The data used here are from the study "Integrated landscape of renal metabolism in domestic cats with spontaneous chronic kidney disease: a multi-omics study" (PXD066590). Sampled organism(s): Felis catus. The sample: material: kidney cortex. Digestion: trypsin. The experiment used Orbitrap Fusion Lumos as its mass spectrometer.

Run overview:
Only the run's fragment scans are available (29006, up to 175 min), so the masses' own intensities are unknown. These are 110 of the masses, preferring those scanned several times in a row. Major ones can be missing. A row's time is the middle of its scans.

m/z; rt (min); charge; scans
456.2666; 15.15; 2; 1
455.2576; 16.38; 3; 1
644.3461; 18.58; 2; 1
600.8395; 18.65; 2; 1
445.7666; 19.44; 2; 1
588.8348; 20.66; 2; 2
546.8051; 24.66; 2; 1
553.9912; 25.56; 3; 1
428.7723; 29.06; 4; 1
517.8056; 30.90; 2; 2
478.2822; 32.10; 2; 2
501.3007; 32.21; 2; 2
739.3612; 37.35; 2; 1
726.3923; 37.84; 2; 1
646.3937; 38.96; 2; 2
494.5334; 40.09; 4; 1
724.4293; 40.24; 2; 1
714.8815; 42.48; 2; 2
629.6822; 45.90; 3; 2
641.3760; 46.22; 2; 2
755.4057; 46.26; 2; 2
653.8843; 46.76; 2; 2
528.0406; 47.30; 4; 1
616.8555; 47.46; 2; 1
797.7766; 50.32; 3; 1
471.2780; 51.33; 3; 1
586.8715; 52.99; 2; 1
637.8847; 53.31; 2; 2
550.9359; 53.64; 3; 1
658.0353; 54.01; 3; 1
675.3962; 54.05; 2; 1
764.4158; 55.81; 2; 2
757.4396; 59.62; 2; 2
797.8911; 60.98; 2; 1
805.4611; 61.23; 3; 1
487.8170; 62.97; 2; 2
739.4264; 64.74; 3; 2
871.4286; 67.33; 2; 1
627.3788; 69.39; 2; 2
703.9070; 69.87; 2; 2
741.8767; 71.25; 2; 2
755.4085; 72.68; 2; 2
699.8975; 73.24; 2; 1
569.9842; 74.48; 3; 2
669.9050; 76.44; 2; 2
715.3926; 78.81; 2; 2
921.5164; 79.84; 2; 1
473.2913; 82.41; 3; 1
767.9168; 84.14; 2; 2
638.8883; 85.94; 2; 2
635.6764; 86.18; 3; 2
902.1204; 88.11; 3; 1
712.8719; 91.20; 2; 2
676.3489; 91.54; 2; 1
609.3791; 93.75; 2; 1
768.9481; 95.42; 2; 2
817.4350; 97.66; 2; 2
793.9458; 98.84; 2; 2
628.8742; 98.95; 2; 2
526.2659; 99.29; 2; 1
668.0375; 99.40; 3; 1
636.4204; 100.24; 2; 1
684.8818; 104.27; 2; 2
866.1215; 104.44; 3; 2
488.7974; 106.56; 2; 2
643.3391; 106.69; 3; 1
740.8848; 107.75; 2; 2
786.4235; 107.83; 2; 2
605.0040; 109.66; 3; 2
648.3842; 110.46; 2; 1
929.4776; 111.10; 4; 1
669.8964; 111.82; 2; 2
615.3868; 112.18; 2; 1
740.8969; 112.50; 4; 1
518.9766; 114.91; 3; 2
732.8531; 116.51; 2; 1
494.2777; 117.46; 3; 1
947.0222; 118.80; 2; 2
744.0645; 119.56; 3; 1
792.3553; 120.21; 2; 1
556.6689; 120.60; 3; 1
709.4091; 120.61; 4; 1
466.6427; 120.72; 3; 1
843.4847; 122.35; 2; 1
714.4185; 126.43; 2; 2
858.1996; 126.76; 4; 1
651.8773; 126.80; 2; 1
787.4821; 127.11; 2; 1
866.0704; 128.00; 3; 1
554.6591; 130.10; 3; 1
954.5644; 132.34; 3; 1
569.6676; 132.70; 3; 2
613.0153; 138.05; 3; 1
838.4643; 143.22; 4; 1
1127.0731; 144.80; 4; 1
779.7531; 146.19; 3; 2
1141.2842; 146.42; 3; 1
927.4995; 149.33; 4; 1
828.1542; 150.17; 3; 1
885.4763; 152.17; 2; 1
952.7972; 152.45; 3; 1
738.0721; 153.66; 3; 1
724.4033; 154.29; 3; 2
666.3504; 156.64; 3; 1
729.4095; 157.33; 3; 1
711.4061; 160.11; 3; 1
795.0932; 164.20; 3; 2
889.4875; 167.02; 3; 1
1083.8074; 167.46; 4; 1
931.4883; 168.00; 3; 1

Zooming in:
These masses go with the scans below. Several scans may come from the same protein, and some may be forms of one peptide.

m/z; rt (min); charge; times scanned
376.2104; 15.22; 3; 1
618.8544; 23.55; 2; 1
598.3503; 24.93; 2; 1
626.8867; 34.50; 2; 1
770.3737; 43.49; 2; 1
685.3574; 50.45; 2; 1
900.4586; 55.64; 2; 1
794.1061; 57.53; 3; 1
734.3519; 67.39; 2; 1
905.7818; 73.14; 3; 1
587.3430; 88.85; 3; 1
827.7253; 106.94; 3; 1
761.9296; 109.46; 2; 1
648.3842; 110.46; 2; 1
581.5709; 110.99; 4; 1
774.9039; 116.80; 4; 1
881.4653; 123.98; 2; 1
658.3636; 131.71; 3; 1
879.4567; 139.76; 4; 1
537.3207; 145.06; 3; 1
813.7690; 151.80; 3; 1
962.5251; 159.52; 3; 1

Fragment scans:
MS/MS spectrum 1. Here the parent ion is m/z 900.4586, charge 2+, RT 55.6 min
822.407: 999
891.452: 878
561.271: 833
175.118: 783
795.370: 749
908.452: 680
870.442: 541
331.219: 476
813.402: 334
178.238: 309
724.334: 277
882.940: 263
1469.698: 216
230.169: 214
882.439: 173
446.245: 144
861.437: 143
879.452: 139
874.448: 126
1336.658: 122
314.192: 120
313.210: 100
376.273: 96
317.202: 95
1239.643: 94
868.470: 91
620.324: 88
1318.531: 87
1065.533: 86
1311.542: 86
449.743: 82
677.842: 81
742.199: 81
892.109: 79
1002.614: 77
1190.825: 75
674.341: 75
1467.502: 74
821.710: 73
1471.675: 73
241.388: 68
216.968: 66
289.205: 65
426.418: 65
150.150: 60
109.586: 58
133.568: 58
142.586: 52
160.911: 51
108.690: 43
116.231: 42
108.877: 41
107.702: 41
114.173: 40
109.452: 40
Peptide: [TMT6plex]-SEDYALPSYVDRR - secure, 99%
Protein: Cytochrome c oxidase subunit 4 (COX4I1, A0ABI7WGZ5)
Peak identities:
175.12: y1
230.17: cleaved tag
289.21: a1
313.21: y2-18
314.19: y2-17
317.20: b1
331.22: y2
446.25: b2
561.27: b3
620.32: y10^2
677.84: y11^2
724.33: b4
795.37: b5
813.40: b12^2
874.45: y7-18
891.45: p-18^2
908.45: b6
1239.64: y10
1336.66: b10-18
1469.70: b11

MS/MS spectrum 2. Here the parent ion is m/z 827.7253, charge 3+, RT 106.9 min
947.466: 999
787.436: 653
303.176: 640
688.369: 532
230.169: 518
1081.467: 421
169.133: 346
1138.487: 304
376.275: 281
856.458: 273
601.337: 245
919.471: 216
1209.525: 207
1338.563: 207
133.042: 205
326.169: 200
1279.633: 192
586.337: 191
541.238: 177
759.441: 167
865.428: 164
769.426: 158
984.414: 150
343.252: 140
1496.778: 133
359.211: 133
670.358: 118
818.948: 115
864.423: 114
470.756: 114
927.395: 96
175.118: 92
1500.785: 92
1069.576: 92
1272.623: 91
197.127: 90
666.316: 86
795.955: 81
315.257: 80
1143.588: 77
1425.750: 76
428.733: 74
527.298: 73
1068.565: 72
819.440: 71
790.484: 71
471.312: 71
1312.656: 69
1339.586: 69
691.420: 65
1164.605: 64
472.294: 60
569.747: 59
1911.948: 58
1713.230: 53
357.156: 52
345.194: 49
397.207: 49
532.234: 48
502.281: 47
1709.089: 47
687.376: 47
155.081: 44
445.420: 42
Peptide: [TMT6plex]-ELESVC[Carbamidomethyl]PVEAGPGTC[Carbamidomethyl]TFDQR - secure, 99%
Protein: Phosphodiesterase 12 (PDE12, A0ABI7ZSS5)
Peak identities:
133.04: imm(C(cam))
155.08: internal-GP
169.13: internal-PV-28
175.12: y1
197.13: internal-PV
230.17: cleaved tag
303.18: y2
326.17: internal-PVE
357.16: internal-VC[Carbamidomethyl]P
359.21: b1
397.21: internal-PVEA
472.29: b2
532.23: y9-18^2
541.24: y9^2
569.75: y10^2
601.34: b3
666.32: y5
670.36: b4-18
688.37: b4
759.44: a5
769.43: b5-18
787.44: b5
919.47: a6
927.40: y7
947.47: b6
984.41: y8
1081.47: y9
1138.49: y10
1143.59: b8
1209.53: y11
1272.62: b9
1338.56: y12

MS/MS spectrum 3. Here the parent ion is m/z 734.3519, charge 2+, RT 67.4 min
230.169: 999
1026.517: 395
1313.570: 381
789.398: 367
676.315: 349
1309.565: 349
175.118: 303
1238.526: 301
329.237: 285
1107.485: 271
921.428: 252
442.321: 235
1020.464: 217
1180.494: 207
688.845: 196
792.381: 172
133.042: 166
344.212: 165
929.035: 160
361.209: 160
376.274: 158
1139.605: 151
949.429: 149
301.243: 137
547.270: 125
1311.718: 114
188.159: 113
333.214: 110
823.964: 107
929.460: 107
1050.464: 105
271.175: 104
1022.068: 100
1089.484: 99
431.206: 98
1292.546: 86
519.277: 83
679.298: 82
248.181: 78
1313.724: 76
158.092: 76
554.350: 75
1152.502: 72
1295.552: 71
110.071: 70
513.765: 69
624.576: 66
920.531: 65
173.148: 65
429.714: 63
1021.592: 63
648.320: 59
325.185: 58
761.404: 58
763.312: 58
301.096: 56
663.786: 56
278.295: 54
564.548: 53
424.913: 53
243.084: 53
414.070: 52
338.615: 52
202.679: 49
Peptide: [TMT6plex]-MGEEIC[Carbamidomethyl]AC[Carbamidomethyl]IR - secure, 99%
Protein: Medium-chain acyl-CoA ligase ACSF2, mitochondrial (ACSF2, A0ABI8ACU1)
Peak identities:
133.04: imm(C(cam))
158.09: y1-17
175.12: y1
230.17: cleaved tag
271.18: y2-17
333.21: a1
361.21: b1
431.21: y3-17
547.27: b3
648.32: a4
676.32: b4
679.30: y5
761.40: a5
789.40: b5
792.38: y6
921.43: y7
949.43: b6
1020.46: b7
1050.46: y8
1089.48: y9-18
1107.49: y9
1152.50: a8
1180.49: b8

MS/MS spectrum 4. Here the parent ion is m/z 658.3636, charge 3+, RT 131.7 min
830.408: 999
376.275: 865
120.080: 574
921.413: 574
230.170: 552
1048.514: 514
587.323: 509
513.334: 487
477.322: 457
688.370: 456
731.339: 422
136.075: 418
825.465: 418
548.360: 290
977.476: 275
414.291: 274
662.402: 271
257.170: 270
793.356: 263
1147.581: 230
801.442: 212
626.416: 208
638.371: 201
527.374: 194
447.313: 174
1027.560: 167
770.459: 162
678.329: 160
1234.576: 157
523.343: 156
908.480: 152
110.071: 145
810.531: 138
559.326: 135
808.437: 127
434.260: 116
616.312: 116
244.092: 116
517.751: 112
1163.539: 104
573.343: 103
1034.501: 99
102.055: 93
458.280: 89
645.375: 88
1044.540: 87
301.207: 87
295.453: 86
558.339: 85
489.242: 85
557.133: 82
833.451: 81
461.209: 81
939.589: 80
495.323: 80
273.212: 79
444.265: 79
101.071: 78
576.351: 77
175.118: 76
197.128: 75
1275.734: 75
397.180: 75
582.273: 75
Peptide: [TMT6plex]-GFEDDQIEALLHK[TMT6plex] - secure, 99%
Protein: Pitrilysin metalloproteinase 1 (PITRM1, A0ABI7Z466)
Peak identities:
101.07: imm(Q)
102.06: imm(E)
110.07: imm(H)
120.08: imm(F)
230.17: cleaved tag
257.17: y2^2
376.28: y1
434.26: b2
495.32: y2-18
513.33: y2
626.42: y3
678.33: b4
793.36: b5
810.53: y5
921.41: b6
939.59: y6
1034.50: b7
1163.54: b8
1234.58: b9
Probably mixed in: [TMT6plex]-TLEDLQDEYDFK[TMT6plex] [z=3] - y2 523.34, b3 573.34, y3 638.37, b4 688.37, b7 1044.54

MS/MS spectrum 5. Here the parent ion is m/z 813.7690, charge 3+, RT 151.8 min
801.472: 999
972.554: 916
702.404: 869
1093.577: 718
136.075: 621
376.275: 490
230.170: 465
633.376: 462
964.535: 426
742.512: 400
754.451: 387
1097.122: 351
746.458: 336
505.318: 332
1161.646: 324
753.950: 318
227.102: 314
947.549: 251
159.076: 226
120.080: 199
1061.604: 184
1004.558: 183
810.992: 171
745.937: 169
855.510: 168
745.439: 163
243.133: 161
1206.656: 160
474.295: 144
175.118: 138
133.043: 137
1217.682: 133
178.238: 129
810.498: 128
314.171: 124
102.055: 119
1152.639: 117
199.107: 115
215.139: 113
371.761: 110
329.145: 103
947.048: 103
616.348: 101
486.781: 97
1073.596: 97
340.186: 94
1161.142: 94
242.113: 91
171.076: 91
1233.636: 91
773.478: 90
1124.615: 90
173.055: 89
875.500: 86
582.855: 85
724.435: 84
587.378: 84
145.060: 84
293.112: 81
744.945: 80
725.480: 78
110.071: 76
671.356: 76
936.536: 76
Peptide: [TMT6plex]-LMLDVYELC[Carbamidomethyl]TPELQEK[TMT6plex] - secure, 99%
Protein: Ubiquitin carboxyl-terminal hydrolase (USP14, A0ABI7WMJ3)
Peak identities:
102.06: imm(E)
133.04: imm(C(cam))
136.08: imm(Y)
199.11: internal-TP
215.14: internal-EL-28
227.10: internal-PE
230.17: cleaved tag
243.13: internal-EL
293.11: internal-YE
340.19: internal-PEL
376.28: y1
474.30: b2
486.78: y6^2
505.32: y2
587.38: b3
616.35: y3-17
633.38: y3
702.40: b4
746.46: y4
773.48: a5
801.47: b5
875.50: y5
936.54: a6
964.54: b6
972.55: y6
1073.60: y7
1093.58: b7
1206.66: b8
1233.64: y8

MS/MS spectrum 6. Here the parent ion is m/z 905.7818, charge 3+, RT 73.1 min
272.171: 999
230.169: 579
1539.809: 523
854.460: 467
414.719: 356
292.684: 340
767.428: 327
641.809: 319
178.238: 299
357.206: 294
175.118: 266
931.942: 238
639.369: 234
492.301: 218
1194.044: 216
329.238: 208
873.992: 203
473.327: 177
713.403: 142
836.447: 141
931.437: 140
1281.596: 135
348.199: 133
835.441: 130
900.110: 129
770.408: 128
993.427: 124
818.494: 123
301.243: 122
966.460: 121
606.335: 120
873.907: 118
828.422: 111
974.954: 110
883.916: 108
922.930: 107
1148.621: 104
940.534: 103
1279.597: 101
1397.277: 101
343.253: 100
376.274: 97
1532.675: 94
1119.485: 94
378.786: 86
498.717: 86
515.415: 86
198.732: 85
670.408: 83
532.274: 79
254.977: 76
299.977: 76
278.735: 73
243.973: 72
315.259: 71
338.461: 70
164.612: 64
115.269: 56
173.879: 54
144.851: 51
Peptide: [TMT6plex]-VYFQSPPGAAGEGPGGADDEGPVRR - probable, 90%
Protein: Protein phosphatase 1 regulatory subunit 14 (PPP1R14B, A0ABI8AP52)
Peak identities:
175.12: y1
230.17: cleaved tag
292.68: y5^2
301.24: a1
329.24: b1
348.20: y6-18^2
357.21: y6^2
414.72: y7^2
492.30: b2
639.37: b3
641.81: y13^2
713.40: y6
767.43: b4
828.42: y7
836.45: b5-18
854.46: b5
873.91: y19-18^2
900.11: p-17^3
922.93: y20-17^2
931.44: y20^2
931.94: y20^2 iso1
974.95: y21^2
1194.04: y24^2

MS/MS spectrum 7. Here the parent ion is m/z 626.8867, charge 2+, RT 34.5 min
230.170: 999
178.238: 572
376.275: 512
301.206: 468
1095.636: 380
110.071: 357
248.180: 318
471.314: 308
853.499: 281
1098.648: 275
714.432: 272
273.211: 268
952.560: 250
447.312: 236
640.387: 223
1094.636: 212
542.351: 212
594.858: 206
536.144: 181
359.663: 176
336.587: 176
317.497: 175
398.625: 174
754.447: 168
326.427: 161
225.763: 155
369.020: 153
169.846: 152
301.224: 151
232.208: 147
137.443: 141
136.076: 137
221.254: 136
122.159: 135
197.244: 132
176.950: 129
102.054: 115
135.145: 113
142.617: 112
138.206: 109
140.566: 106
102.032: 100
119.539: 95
Peptide: [TMT6plex]-AVAAATYK[TMT6plex] - secure, 99%
Protein: RRM domain-containing protein (SART3, A0ABI8A6E9)
Peak identities:
136.08: imm(Y)
230.17: cleaved tag
273.21: a1
301.21: b1
376.28: y1
471.31: b3
542.35: b4
640.39: y3
714.43: b6
853.50: y6
952.56: y7

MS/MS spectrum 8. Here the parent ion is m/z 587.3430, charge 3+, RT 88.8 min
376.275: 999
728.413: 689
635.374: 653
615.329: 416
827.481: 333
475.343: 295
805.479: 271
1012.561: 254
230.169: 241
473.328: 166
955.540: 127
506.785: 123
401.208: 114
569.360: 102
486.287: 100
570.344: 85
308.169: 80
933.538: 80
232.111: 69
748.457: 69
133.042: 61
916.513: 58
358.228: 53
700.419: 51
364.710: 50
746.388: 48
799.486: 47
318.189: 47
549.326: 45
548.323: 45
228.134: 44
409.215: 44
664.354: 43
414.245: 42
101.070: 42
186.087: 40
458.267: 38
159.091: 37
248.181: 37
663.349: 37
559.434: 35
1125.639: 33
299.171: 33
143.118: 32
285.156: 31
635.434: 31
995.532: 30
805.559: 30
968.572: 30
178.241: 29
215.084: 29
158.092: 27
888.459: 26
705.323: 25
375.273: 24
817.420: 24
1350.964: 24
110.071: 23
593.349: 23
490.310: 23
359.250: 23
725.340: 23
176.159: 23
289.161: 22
Peptide: [TMT6plex]-QQELVQGIC[Carbamidomethyl]VK[TMT6plex] - secure, 99%
Protein: Sidoreflexin (WBP1L, A0ABI7XDH8)
Peak identities:
101.07: imm(Q)
133.04: imm(C(cam))
158.09: internal-QG-28
186.09: internal-QG
228.13: internal-VQ
230.17: cleaved tag
285.16: internal-VQG
299.17: internal-QGI
318.19: y3^2
358.23: b1
359.25: y1-17
376.28: y1
475.34: y2
486.29: b2
615.33: b3
635.37: y3
700.42: a4
728.41: b4
748.46: y4
799.49: a5
805.48: y5
827.48: b5
916.51: y6-17
933.54: y6
955.54: b6
995.53: b7-17
1012.56: b7
1125.64: b8

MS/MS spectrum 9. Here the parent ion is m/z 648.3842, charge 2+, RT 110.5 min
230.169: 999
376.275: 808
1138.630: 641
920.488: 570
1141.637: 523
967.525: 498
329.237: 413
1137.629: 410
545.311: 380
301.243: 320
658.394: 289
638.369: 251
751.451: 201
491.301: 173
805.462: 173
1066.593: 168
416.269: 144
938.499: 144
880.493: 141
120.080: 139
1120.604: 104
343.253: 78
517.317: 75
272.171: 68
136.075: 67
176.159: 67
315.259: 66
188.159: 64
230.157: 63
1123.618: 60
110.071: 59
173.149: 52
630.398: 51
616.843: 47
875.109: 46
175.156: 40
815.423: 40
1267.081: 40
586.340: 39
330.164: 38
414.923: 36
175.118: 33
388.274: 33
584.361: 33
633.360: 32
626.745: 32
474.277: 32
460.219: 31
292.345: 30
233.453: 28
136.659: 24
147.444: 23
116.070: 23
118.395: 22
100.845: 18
Peptide: [TMT6plex]-VSELFDK[TMT6plex] - secure, 99%
Protein: PX domain-containing protein (SNX6, A0ABI7X929)
Peak identities:
120.08: imm(F)
230.17: cleaved tag
301.24: a1
329.24: b1
330.16: internal-SEL
376.28: y1
388.27: a2
416.27: b2
474.28: y2-17
491.30: y2
517.32: a3
545.31: b3
630.40: a4
638.37: y3
658.39: b4
751.45: y4
805.46: b5
880.49: y5
920.49: b6
967.53: y6

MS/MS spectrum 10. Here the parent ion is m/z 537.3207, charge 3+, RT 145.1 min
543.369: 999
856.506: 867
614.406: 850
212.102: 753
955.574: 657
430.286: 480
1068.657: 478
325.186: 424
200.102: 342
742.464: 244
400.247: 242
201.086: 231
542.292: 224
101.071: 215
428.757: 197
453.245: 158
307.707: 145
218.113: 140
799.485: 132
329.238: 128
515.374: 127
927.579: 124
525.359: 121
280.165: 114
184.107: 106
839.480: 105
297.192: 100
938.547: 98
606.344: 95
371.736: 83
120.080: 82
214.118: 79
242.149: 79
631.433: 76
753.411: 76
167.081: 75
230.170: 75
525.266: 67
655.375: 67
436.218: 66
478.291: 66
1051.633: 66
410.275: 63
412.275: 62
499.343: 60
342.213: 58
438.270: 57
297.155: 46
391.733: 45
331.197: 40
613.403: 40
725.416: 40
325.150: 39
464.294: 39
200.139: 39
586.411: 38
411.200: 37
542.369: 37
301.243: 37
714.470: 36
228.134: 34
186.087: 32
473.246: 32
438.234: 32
Peptide: [TMT6plex]-VTIAQGGVLPNIQA - secure, 99%
Protein: Histone H2A (H2AC19, A0ABI8A933)
Peak identities:
101.07: imm(Q)
184.11: internal-PN-28
186.09: internal-QG
200.10: y2-18
200.14: internal-NI-28
201.09: y2-17
212.10: internal-PN
214.12: internal-GGV
218.11: y2
228.13: internal-NI
230.17: cleaved tag
242.15: internal-IQ
301.24: a1
325.19: internal-LPN
329.24: b1
331.20: y3
412.28: b2-18
430.29: b2
438.27: internal-LPNI
453.25: internal-PNIQ
515.37: a3
525.27: y5-17
525.36: b3-18
542.29: y5
543.37: b3
586.41: a4
614.41: b4
655.38: y6
714.47: a5
742.46: b5
799.49: b6
839.48: b7-17
856.51: b7
927.58: a8
938.55: b8-17
955.57: b8
1051.63: b9-17
1068.66: b9

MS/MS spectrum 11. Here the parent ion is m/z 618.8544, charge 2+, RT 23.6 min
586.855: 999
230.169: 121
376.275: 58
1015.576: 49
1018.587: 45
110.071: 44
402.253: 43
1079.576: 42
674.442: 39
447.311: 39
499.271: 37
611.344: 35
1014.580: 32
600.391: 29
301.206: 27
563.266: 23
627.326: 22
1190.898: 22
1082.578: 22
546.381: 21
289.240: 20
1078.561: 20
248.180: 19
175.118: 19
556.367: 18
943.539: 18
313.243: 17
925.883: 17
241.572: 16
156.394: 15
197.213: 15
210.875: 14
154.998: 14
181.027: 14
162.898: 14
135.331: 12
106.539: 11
Peptide: [TMT6plex]-AM[Oxidation]DQVAK[TMT6plex] - probable, 90%
Protein: Adipogenesis regulatory factor (ADIRF, A0ABI7WPW1)
Peak identities:
230.17: cleaved tag
301.21: b1
376.28: y1
447.31: y2
499.27: b3-64
546.38: y3
563.27: b3
586.86: p-64^2
627.33: b4-64
674.44: y4

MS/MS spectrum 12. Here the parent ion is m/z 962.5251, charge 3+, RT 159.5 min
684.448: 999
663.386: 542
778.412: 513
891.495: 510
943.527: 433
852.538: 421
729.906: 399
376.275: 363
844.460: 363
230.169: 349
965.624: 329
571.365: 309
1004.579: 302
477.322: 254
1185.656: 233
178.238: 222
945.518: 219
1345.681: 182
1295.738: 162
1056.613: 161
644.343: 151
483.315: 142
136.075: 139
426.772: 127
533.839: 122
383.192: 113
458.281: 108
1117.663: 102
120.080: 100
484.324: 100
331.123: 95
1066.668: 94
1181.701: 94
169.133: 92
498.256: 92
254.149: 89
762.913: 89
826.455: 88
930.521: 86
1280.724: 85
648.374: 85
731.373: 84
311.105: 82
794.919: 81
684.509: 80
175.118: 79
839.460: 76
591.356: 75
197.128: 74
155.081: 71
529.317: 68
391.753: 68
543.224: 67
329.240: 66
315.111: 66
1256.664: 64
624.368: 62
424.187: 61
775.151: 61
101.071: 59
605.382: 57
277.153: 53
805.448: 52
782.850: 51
Peptide: [TMT6plex]-VELLPALTDNYM[Oxidation]YLIIDGETK[TMT6plex] - secure, 99%
Protein: Hydroxyacylglutathione hydrolase, mitochondrial (IGFALS, A0ABI7WDT4)
Peak identities:
136.08: imm(Y)
230.17: cleaved tag
277.15: internal-YL
311.11: internal-YM[Oxidation]
329.24: b1
331.12: internal-TDN
376.28: y1
424.19: internal-M[Oxidation]YL
458.28: b2
477.32: y2
498.26: internal-PALTD
571.37: b3
663.39: y4
684.45: b4
778.41: y5
852.54: b6
891.50: y6
965.62: b7
1004.58: y7
1066.67: b8
1117.66: y8
1181.70: b9
1280.72: y9
1295.74: b10

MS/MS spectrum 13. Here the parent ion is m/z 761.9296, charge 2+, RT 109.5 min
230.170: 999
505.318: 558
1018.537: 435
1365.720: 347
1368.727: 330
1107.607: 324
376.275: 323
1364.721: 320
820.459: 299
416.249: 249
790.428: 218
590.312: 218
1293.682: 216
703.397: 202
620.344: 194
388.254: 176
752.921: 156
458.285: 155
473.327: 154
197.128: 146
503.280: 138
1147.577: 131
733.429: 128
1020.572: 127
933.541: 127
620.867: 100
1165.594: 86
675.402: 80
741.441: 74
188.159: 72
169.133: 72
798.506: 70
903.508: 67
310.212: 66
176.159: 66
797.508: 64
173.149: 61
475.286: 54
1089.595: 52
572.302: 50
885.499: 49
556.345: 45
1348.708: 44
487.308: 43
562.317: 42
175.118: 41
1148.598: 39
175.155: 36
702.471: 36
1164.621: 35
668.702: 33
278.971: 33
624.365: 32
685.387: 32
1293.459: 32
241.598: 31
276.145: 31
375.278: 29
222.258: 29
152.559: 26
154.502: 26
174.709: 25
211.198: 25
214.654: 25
Peptide: [TMT6plex]-WSSLSIDEK[TMT6plex] - secure, 99%
Protein: Cytochrome c oxidase subunit 4 (COX4I1, A0ABI7WGZ5)
Peak identities:
230.17: cleaved tag
376.28: y1
388.25: a1
416.25: b1
475.29: a2
487.31: y2-18
503.28: b2
505.32: y2
562.32: a3
572.30: b3-18
590.31: b3
620.34: y3
675.40: a4
685.39: b4-18
703.40: b4
733.43: y4
752.92: p-18^2
790.43: b5
820.46: y5
885.50: b6-18
903.51: b6
933.54: y6
1018.54: b7
1020.57: y7
1089.60: y8-18
1107.61: y8
1147.58: b8

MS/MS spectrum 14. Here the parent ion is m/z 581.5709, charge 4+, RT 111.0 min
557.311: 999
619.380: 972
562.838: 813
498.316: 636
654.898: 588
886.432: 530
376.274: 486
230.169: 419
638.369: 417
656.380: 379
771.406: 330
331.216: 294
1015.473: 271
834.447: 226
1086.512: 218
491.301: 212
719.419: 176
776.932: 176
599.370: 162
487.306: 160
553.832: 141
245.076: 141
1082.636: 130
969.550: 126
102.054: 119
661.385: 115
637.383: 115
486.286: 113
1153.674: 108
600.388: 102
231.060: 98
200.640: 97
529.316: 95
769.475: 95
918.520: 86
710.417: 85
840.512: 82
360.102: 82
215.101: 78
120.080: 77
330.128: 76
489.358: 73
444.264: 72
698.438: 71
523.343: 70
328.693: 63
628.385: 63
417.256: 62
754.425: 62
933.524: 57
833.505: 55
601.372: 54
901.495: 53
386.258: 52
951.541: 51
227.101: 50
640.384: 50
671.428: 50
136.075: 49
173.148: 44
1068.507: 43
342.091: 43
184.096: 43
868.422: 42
Peptide: [TMT6plex]-TPEVDDEALEK[TMT6plex]FDK[TMT6plex] - secure, 99%
Protein: Beta-lactoglobulin (LGB, P02754, Bos taurus), a common contaminant
Peak identities:
102.05: imm(E)
120.08: imm(F)
215.10: internal-VD
227.10: internal-PE
230.17: cleaved tag
231.06: internal-DD
245.08: internal-DE
330.13: internal-VDD
331.22: b1
342.09: internal-DDE-18
360.10: internal-DDE
376.27: y1
487.31: internal-EK[TMT6plex]
491.30: y2
498.32: y4^2
529.32: a3
553.83: y5-18^2
557.31: b3
562.84: y5^2
600.39: internal-LEK[TMT6plex]
619.38: y6^2
628.39: a4
638.37: y3
654.90: y7^2
656.38: b4
671.43: internal-ALEK[TMT6plex]
710.42: y8-18^2
719.42: y8^2
771.41: b5
776.93: y9^2
834.45: y10^2
868.42: b6-18
886.43: b6
1015.47: b7
1068.51: b8-18
1086.51: b8

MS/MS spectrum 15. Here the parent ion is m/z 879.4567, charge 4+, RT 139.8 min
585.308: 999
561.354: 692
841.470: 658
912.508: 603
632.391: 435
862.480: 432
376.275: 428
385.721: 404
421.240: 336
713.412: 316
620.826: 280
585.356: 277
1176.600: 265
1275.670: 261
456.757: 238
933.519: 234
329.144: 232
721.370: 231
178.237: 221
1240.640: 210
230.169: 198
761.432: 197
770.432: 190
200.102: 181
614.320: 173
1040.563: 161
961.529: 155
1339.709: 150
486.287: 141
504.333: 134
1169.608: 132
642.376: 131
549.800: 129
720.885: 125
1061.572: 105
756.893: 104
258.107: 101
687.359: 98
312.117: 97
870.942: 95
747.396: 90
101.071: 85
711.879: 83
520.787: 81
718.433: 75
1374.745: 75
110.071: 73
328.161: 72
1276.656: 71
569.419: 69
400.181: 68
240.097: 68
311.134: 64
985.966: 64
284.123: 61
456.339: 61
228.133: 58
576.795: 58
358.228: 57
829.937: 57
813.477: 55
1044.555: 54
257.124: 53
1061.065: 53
Peptide: [TMT6plex]-QQVQGAAQEAVTAAGSSAQQVVDQATEAGQK[TMT6plex] - secure, 99%
Protein: Adipogenesis regulatory factor (ADIRF, A0ABI7WPW1)
Peak identities:
101.07: imm(Q)
200.10: internal-AQ
228.13: internal-QV
230.17: cleaved tag
240.10: internal-QE-18
257.12: internal-QQ
258.11: internal-QE
311.13: internal-AQE-18
328.16: internal-AQQ
329.14: internal-AQE
358.23: b1
376.28: y1
400.18: internal-AAQE
486.29: b2
504.33: y2
561.35: y3
585.36: b3
632.39: y4
713.41: b4
761.43: y5
770.43: b5
813.48: a6
841.47: b6
862.48: y6
912.51: b7
933.52: y7
1040.56: b8
1044.56: y8-17
1061.57: y8
1169.61: b9
1176.60: y9
1240.64: b10
1275.67: y10
1339.71: b11
1374.75: y11

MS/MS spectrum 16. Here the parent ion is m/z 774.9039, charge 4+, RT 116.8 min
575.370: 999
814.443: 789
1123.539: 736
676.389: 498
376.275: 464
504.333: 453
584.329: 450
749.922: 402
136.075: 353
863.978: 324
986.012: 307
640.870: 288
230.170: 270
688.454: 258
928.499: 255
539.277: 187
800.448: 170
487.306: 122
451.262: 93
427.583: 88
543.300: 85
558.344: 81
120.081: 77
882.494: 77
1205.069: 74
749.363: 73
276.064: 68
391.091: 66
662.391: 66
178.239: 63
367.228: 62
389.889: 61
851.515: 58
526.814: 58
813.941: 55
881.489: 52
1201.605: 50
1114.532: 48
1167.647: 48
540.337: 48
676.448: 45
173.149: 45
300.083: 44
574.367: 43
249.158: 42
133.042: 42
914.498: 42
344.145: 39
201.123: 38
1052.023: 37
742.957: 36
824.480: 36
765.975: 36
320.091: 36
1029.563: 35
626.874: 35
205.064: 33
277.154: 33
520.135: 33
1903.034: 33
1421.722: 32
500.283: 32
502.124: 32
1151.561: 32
Peptide: [TMT6plex]-HGDGVK[TMT6plex]DIAFEVEDC[Carbamidomethyl]DYIAQK[TMT6plex] - favoured, 75%; or other - outside chance, 25%
Peak identities:
120.08: imm(F)
133.04: imm(C(cam))
136.08: imm(Y)
230.17: cleaved tag
249.16: internal-YI-28
276.06: internal-DC[Carbamidomethyl]
277.15: internal-YI
344.15: internal-VED
367.23: b1
376.28: y1
389.89: b7^3
391.09: internal-DC[Carbamidomethyl]D
427.58: b8^3
451.26: b9^3
487.31: y2-17
500.28: b10^3
504.33: y2
520.14: internal-EDC[Carbamidomethyl]D
526.81: b6^2
539.28: b3
543.30: b11^3
558.34: y3-17
575.37: y3
584.33: b7^2
640.87: b8^2
676.39: b9^2
688.45: y4
749.36: b16^3
749.92: b10^2
814.44: b11^2
851.52: y5
863.98: b12^2
928.50: b13^2
986.01: b14^2
1114.53: b16-18^2
1123.54: b16^2
1167.65: b7
1201.61: y16^2
1205.07: b17^2

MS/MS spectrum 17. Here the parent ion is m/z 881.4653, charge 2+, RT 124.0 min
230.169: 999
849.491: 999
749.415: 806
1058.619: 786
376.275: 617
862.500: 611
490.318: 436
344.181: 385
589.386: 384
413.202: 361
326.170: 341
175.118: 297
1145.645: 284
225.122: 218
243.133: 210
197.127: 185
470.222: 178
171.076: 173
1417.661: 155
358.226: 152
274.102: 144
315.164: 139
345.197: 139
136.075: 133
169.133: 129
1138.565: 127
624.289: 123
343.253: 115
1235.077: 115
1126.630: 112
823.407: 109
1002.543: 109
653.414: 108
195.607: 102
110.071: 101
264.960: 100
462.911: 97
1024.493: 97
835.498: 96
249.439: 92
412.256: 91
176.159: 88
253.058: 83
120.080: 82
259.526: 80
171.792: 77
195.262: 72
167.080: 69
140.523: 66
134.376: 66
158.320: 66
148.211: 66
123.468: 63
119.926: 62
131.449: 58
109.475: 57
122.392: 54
Peptide: [Acetyl]-SITSGESPVLC[Carbamidomethyl]VNK[TMT6plex] - secure, 99%
Protein: Sidoreflexin (WBP1L, A0ABI7XDH8)
Peak identities:
169.13: internal-PV-28
197.13: internal-PV
225.12: b2-18
230.17: cleaved tag
243.13: b2
274.10: internal-SGE
326.17: b3-18
344.18: b3
376.28: y1
413.20: b4-18
470.22: b5-18
490.32: y2
589.39: y3
749.42: y4
862.50: y5
1058.62: y7
1145.65: y8

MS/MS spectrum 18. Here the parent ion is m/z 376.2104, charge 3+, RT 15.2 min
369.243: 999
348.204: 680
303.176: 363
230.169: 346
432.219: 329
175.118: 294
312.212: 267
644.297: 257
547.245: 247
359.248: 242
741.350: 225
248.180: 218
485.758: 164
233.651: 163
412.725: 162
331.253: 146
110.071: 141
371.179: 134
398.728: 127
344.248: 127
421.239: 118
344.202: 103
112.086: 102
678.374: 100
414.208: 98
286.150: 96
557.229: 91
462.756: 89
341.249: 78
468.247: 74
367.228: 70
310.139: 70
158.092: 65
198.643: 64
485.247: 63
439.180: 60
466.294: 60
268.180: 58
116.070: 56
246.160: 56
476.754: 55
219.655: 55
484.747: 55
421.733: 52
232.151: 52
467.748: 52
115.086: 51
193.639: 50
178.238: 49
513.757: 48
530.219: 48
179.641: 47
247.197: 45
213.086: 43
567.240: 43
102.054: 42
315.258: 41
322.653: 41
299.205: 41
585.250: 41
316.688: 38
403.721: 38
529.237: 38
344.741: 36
Peptide: [TMT6plex]-RPPDEQR - secure, 99%
Protein: Elongin B (ELOB, A0ABI7WK18)
Peak identities:
102.05: imm(E)
112.09: imm(R-17)
158.09: y1-17
175.12: y1
193.64: b1^2
213.09: internal-PD
230.17: cleaved tag
233.65: b2-17^2
286.15: y2-17
303.18: y2
310.14: internal-PPD
322.65: y5^2
348.20: b4^2
371.18: y6^2
403.72: b5-18^2
412.73: b5^2
414.21: y3-18
432.22: y3
439.18: internal-PPDE
466.29: b2-17
467.75: b6-18^2
476.75: b6^2
529.24: y4-18
530.22: y4-17
547.25: y4
567.24: internal-PPDEQ
644.30: y5
678.37: b4-17
741.35: y6

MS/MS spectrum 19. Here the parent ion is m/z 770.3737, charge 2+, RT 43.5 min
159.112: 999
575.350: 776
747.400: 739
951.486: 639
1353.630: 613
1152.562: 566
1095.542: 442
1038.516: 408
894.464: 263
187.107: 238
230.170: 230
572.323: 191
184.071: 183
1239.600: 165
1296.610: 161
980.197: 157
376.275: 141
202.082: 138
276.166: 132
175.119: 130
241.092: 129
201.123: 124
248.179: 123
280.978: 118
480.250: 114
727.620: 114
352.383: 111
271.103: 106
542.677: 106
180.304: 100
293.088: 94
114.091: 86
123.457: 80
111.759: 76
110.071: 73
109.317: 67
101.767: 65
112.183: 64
Peptide: unassigned

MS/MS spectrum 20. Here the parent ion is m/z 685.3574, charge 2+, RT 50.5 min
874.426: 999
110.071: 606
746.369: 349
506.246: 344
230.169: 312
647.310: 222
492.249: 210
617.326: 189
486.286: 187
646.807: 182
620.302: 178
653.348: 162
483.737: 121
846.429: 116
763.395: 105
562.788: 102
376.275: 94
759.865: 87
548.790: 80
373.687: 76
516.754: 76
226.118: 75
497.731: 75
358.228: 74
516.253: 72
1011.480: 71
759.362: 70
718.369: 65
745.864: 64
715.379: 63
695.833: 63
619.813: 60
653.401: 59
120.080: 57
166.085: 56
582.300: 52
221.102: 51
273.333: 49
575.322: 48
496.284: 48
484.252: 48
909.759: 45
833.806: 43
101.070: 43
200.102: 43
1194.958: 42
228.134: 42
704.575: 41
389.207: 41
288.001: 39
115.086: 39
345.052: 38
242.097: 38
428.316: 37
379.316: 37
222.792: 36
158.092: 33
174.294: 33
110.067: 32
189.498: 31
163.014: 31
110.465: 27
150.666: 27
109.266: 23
Peptide: [TMT6plex]-QQMEQHLNL - secure, 99%
Protein: Medium-chain acyl-CoA ligase ACSF2, mitochondrial (ACSF2, A0ABI8ACU1)
Peak identities:
101.07: imm(Q)
110.07: imm(H)
228.13: y2-18
230.17: cleaved tag
358.23: b1
486.29: b2
496.28: y4
497.73: b6-17^2
506.25: b6^2
562.79: b7^2
617.33: b3
619.81: b8^2
718.37: a4
746.37: b4
846.43: a5
874.43: b5
1011.48: b6

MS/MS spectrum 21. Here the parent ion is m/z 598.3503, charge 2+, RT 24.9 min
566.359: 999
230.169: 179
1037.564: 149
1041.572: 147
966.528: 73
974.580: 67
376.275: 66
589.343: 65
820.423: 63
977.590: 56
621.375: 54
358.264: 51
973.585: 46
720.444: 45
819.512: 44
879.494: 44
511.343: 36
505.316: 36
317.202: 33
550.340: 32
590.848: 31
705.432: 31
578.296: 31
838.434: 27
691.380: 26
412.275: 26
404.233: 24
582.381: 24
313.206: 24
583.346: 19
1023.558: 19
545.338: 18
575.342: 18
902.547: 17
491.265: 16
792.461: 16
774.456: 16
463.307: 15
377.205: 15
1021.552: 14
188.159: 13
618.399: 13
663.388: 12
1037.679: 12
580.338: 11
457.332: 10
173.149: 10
Peptide: [TMT6plex]-SSSLSEK[TMT6plex] - favoured, 75%; or [TMT6plex]-SSSSLEK[TMT6plex] - outside chance, 25%
Protein: Transcriptional repressor GATA binding 1 (TRPS1, A0ABI7WHH6), if the peptide is right
Peak identities (best match):
230.17: cleaved tag
317.20: b1
358.26: y1-18
376.28: y1
404.23: b2
491.27: b3
505.32: y2
589.34: p-18^2
663.39: a5
691.38: b5
705.43: y4
774.46: y5-18
792.46: y5
820.42: b6
879.49: y6
Probably mixed in: [TMT6plex]-M[Oxidation]VVASSK[TMT6plex] [z=2] - y2 463.31, y3 550.34, b3 575.34, y4 621.38, y5 720.44, y6 819.51

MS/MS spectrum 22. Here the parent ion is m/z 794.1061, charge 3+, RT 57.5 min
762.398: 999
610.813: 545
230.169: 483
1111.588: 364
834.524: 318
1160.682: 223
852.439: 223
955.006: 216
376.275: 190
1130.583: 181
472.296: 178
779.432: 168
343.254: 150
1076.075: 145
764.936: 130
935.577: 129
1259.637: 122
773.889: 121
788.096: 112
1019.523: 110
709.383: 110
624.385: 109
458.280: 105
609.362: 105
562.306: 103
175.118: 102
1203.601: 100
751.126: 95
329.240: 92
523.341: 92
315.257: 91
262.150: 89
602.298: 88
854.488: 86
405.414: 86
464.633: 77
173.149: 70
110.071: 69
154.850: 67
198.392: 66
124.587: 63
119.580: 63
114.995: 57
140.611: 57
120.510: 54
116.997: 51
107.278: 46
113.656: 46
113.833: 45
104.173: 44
Peptide: [TMT6plex]-LEHENPRDPQTPLTFK[TMT6plex] - secure, 99%
Protein: Pitrilysin metalloproteinase 1 (PITRM1, A0ABI7Z466)
Peak identities:
110.07: imm(H)
230.17: cleaved tag
315.26: a1
343.25: b1
376.28: y1
472.30: b2
523.34: y2
602.30: b8-17^2
610.81: b8^2
624.39: y3
764.94: y11^2
773.89: b11^2
788.10: p-18^3
834.52: y5
852.44: b5
935.58: y6
955.01: y14^2
1019.52: y15^2
1160.68: y8
1203.60: b8-17

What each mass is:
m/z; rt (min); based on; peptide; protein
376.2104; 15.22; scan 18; [TMT6plex]-RPPDEQR; ELOB
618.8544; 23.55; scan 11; [TMT6plex]-AM[Oxidation]DQVAK[TMT6plex]; ADIRF
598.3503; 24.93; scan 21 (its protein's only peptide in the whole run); [TMT6plex]-SSSLSEK[TMT6plex] (uncertain); TRPS1, if the peptide is right (rests on one peptide)
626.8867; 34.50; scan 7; [TMT6plex]-AVAAATYK[TMT6plex]; SART3
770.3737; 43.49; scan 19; unknown; -
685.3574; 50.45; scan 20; [TMT6plex]-QQMEQHLNL; ACSF2
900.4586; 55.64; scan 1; [TMT6plex]-SEDYALPSYVDRR; COX4I1
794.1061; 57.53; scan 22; [TMT6plex]-LEHENPRDPQTPLTFK[TMT6plex]; PITRM1
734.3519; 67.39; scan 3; [TMT6plex]-MGEEIC[Carbamidomethyl]AC[Carbamidomethyl]IR; ACSF2
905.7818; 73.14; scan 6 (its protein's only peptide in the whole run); [TMT6plex]-VYFQSPPGAAGEGPGGADDEGPVRR; PPP1R14B (rests on one peptide)
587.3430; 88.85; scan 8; [TMT6plex]-QQELVQGIC[Carbamidomethyl]VK[TMT6plex]; WBP1L
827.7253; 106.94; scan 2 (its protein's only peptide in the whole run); [TMT6plex]-ELESVC[Carbamidomethyl]PVEAGPGTC[Carbamidomethyl]TFDQR; PDE12 (rests on one peptide)
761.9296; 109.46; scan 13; [TMT6plex]-WSSLSIDEK[TMT6plex]; COX4I1
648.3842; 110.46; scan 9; [TMT6plex]-VSELFDK[TMT6plex]; SNX6
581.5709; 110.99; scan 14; [TMT6plex]-TPEVDDEALEK[TMT6plex]FDK[TMT6plex]; LGB of Bos taurus, a contaminant
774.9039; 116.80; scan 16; [TMT6plex]-HGDGVK[TMT6plex]DIAFEVEDC[Carbamidomethyl]DYIAQK[TMT6plex] (uncertain); -
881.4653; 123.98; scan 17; [Acetyl]-SITSGESPVLC[Carbamidomethyl]VNK[TMT6plex]; WBP1L
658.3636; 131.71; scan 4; [TMT6plex]-GFEDDQIEALLHK[TMT6plex]; PITRM1
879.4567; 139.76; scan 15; [TMT6plex]-QQVQGAAQEAVTAAGSSAQQVVDQATEAGQK[TMT6plex]; ADIRF
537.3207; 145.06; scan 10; [TMT6plex]-VTIAQGGVLPNIQA; H2AC19
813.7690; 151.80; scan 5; [TMT6plex]-LMLDVYELC[Carbamidomethyl]TPELQEK[TMT6plex]; USP14
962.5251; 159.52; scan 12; [TMT6plex]-VELLPALTDNYM[Oxidation]YLIIDGETK[TMT6plex]; IGFALS

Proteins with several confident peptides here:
- Scans 1 and 13: 2 peptides of Cytochrome c oxidase subunit 4 (COX4I1, A0ABI7WGZ5). These scans cover residues 39-51 and 79-87 of its 178 residues.
- Scans 3 and 20: 2 peptides of Medium-chain acyl-CoA ligase ACSF2, mitochondrial (ACSF2, A0ABI8ACU1). These scans cover residues 548-557 and 607-615 of its 615 residues.
- Scans 4 and 22: 2 peptides of Pitrilysin metalloproteinase 1 (PITRM1, A0ABI7Z466). These scans cover residues 182-197 and 417-429 of its 1038 residues.
- Scans 8 and 17: 2 peptides of Sidoreflexin (WBP1L, A0ABI7XDH8). These scans cover residues 2-15 and 212-222 of its 366 residues.
- Scans 11 and 15: 2 peptides of Adipogenesis regulatory factor (ADIRF, A0ABI7WPW1). These scans cover residues 11-48 of its 76 residues.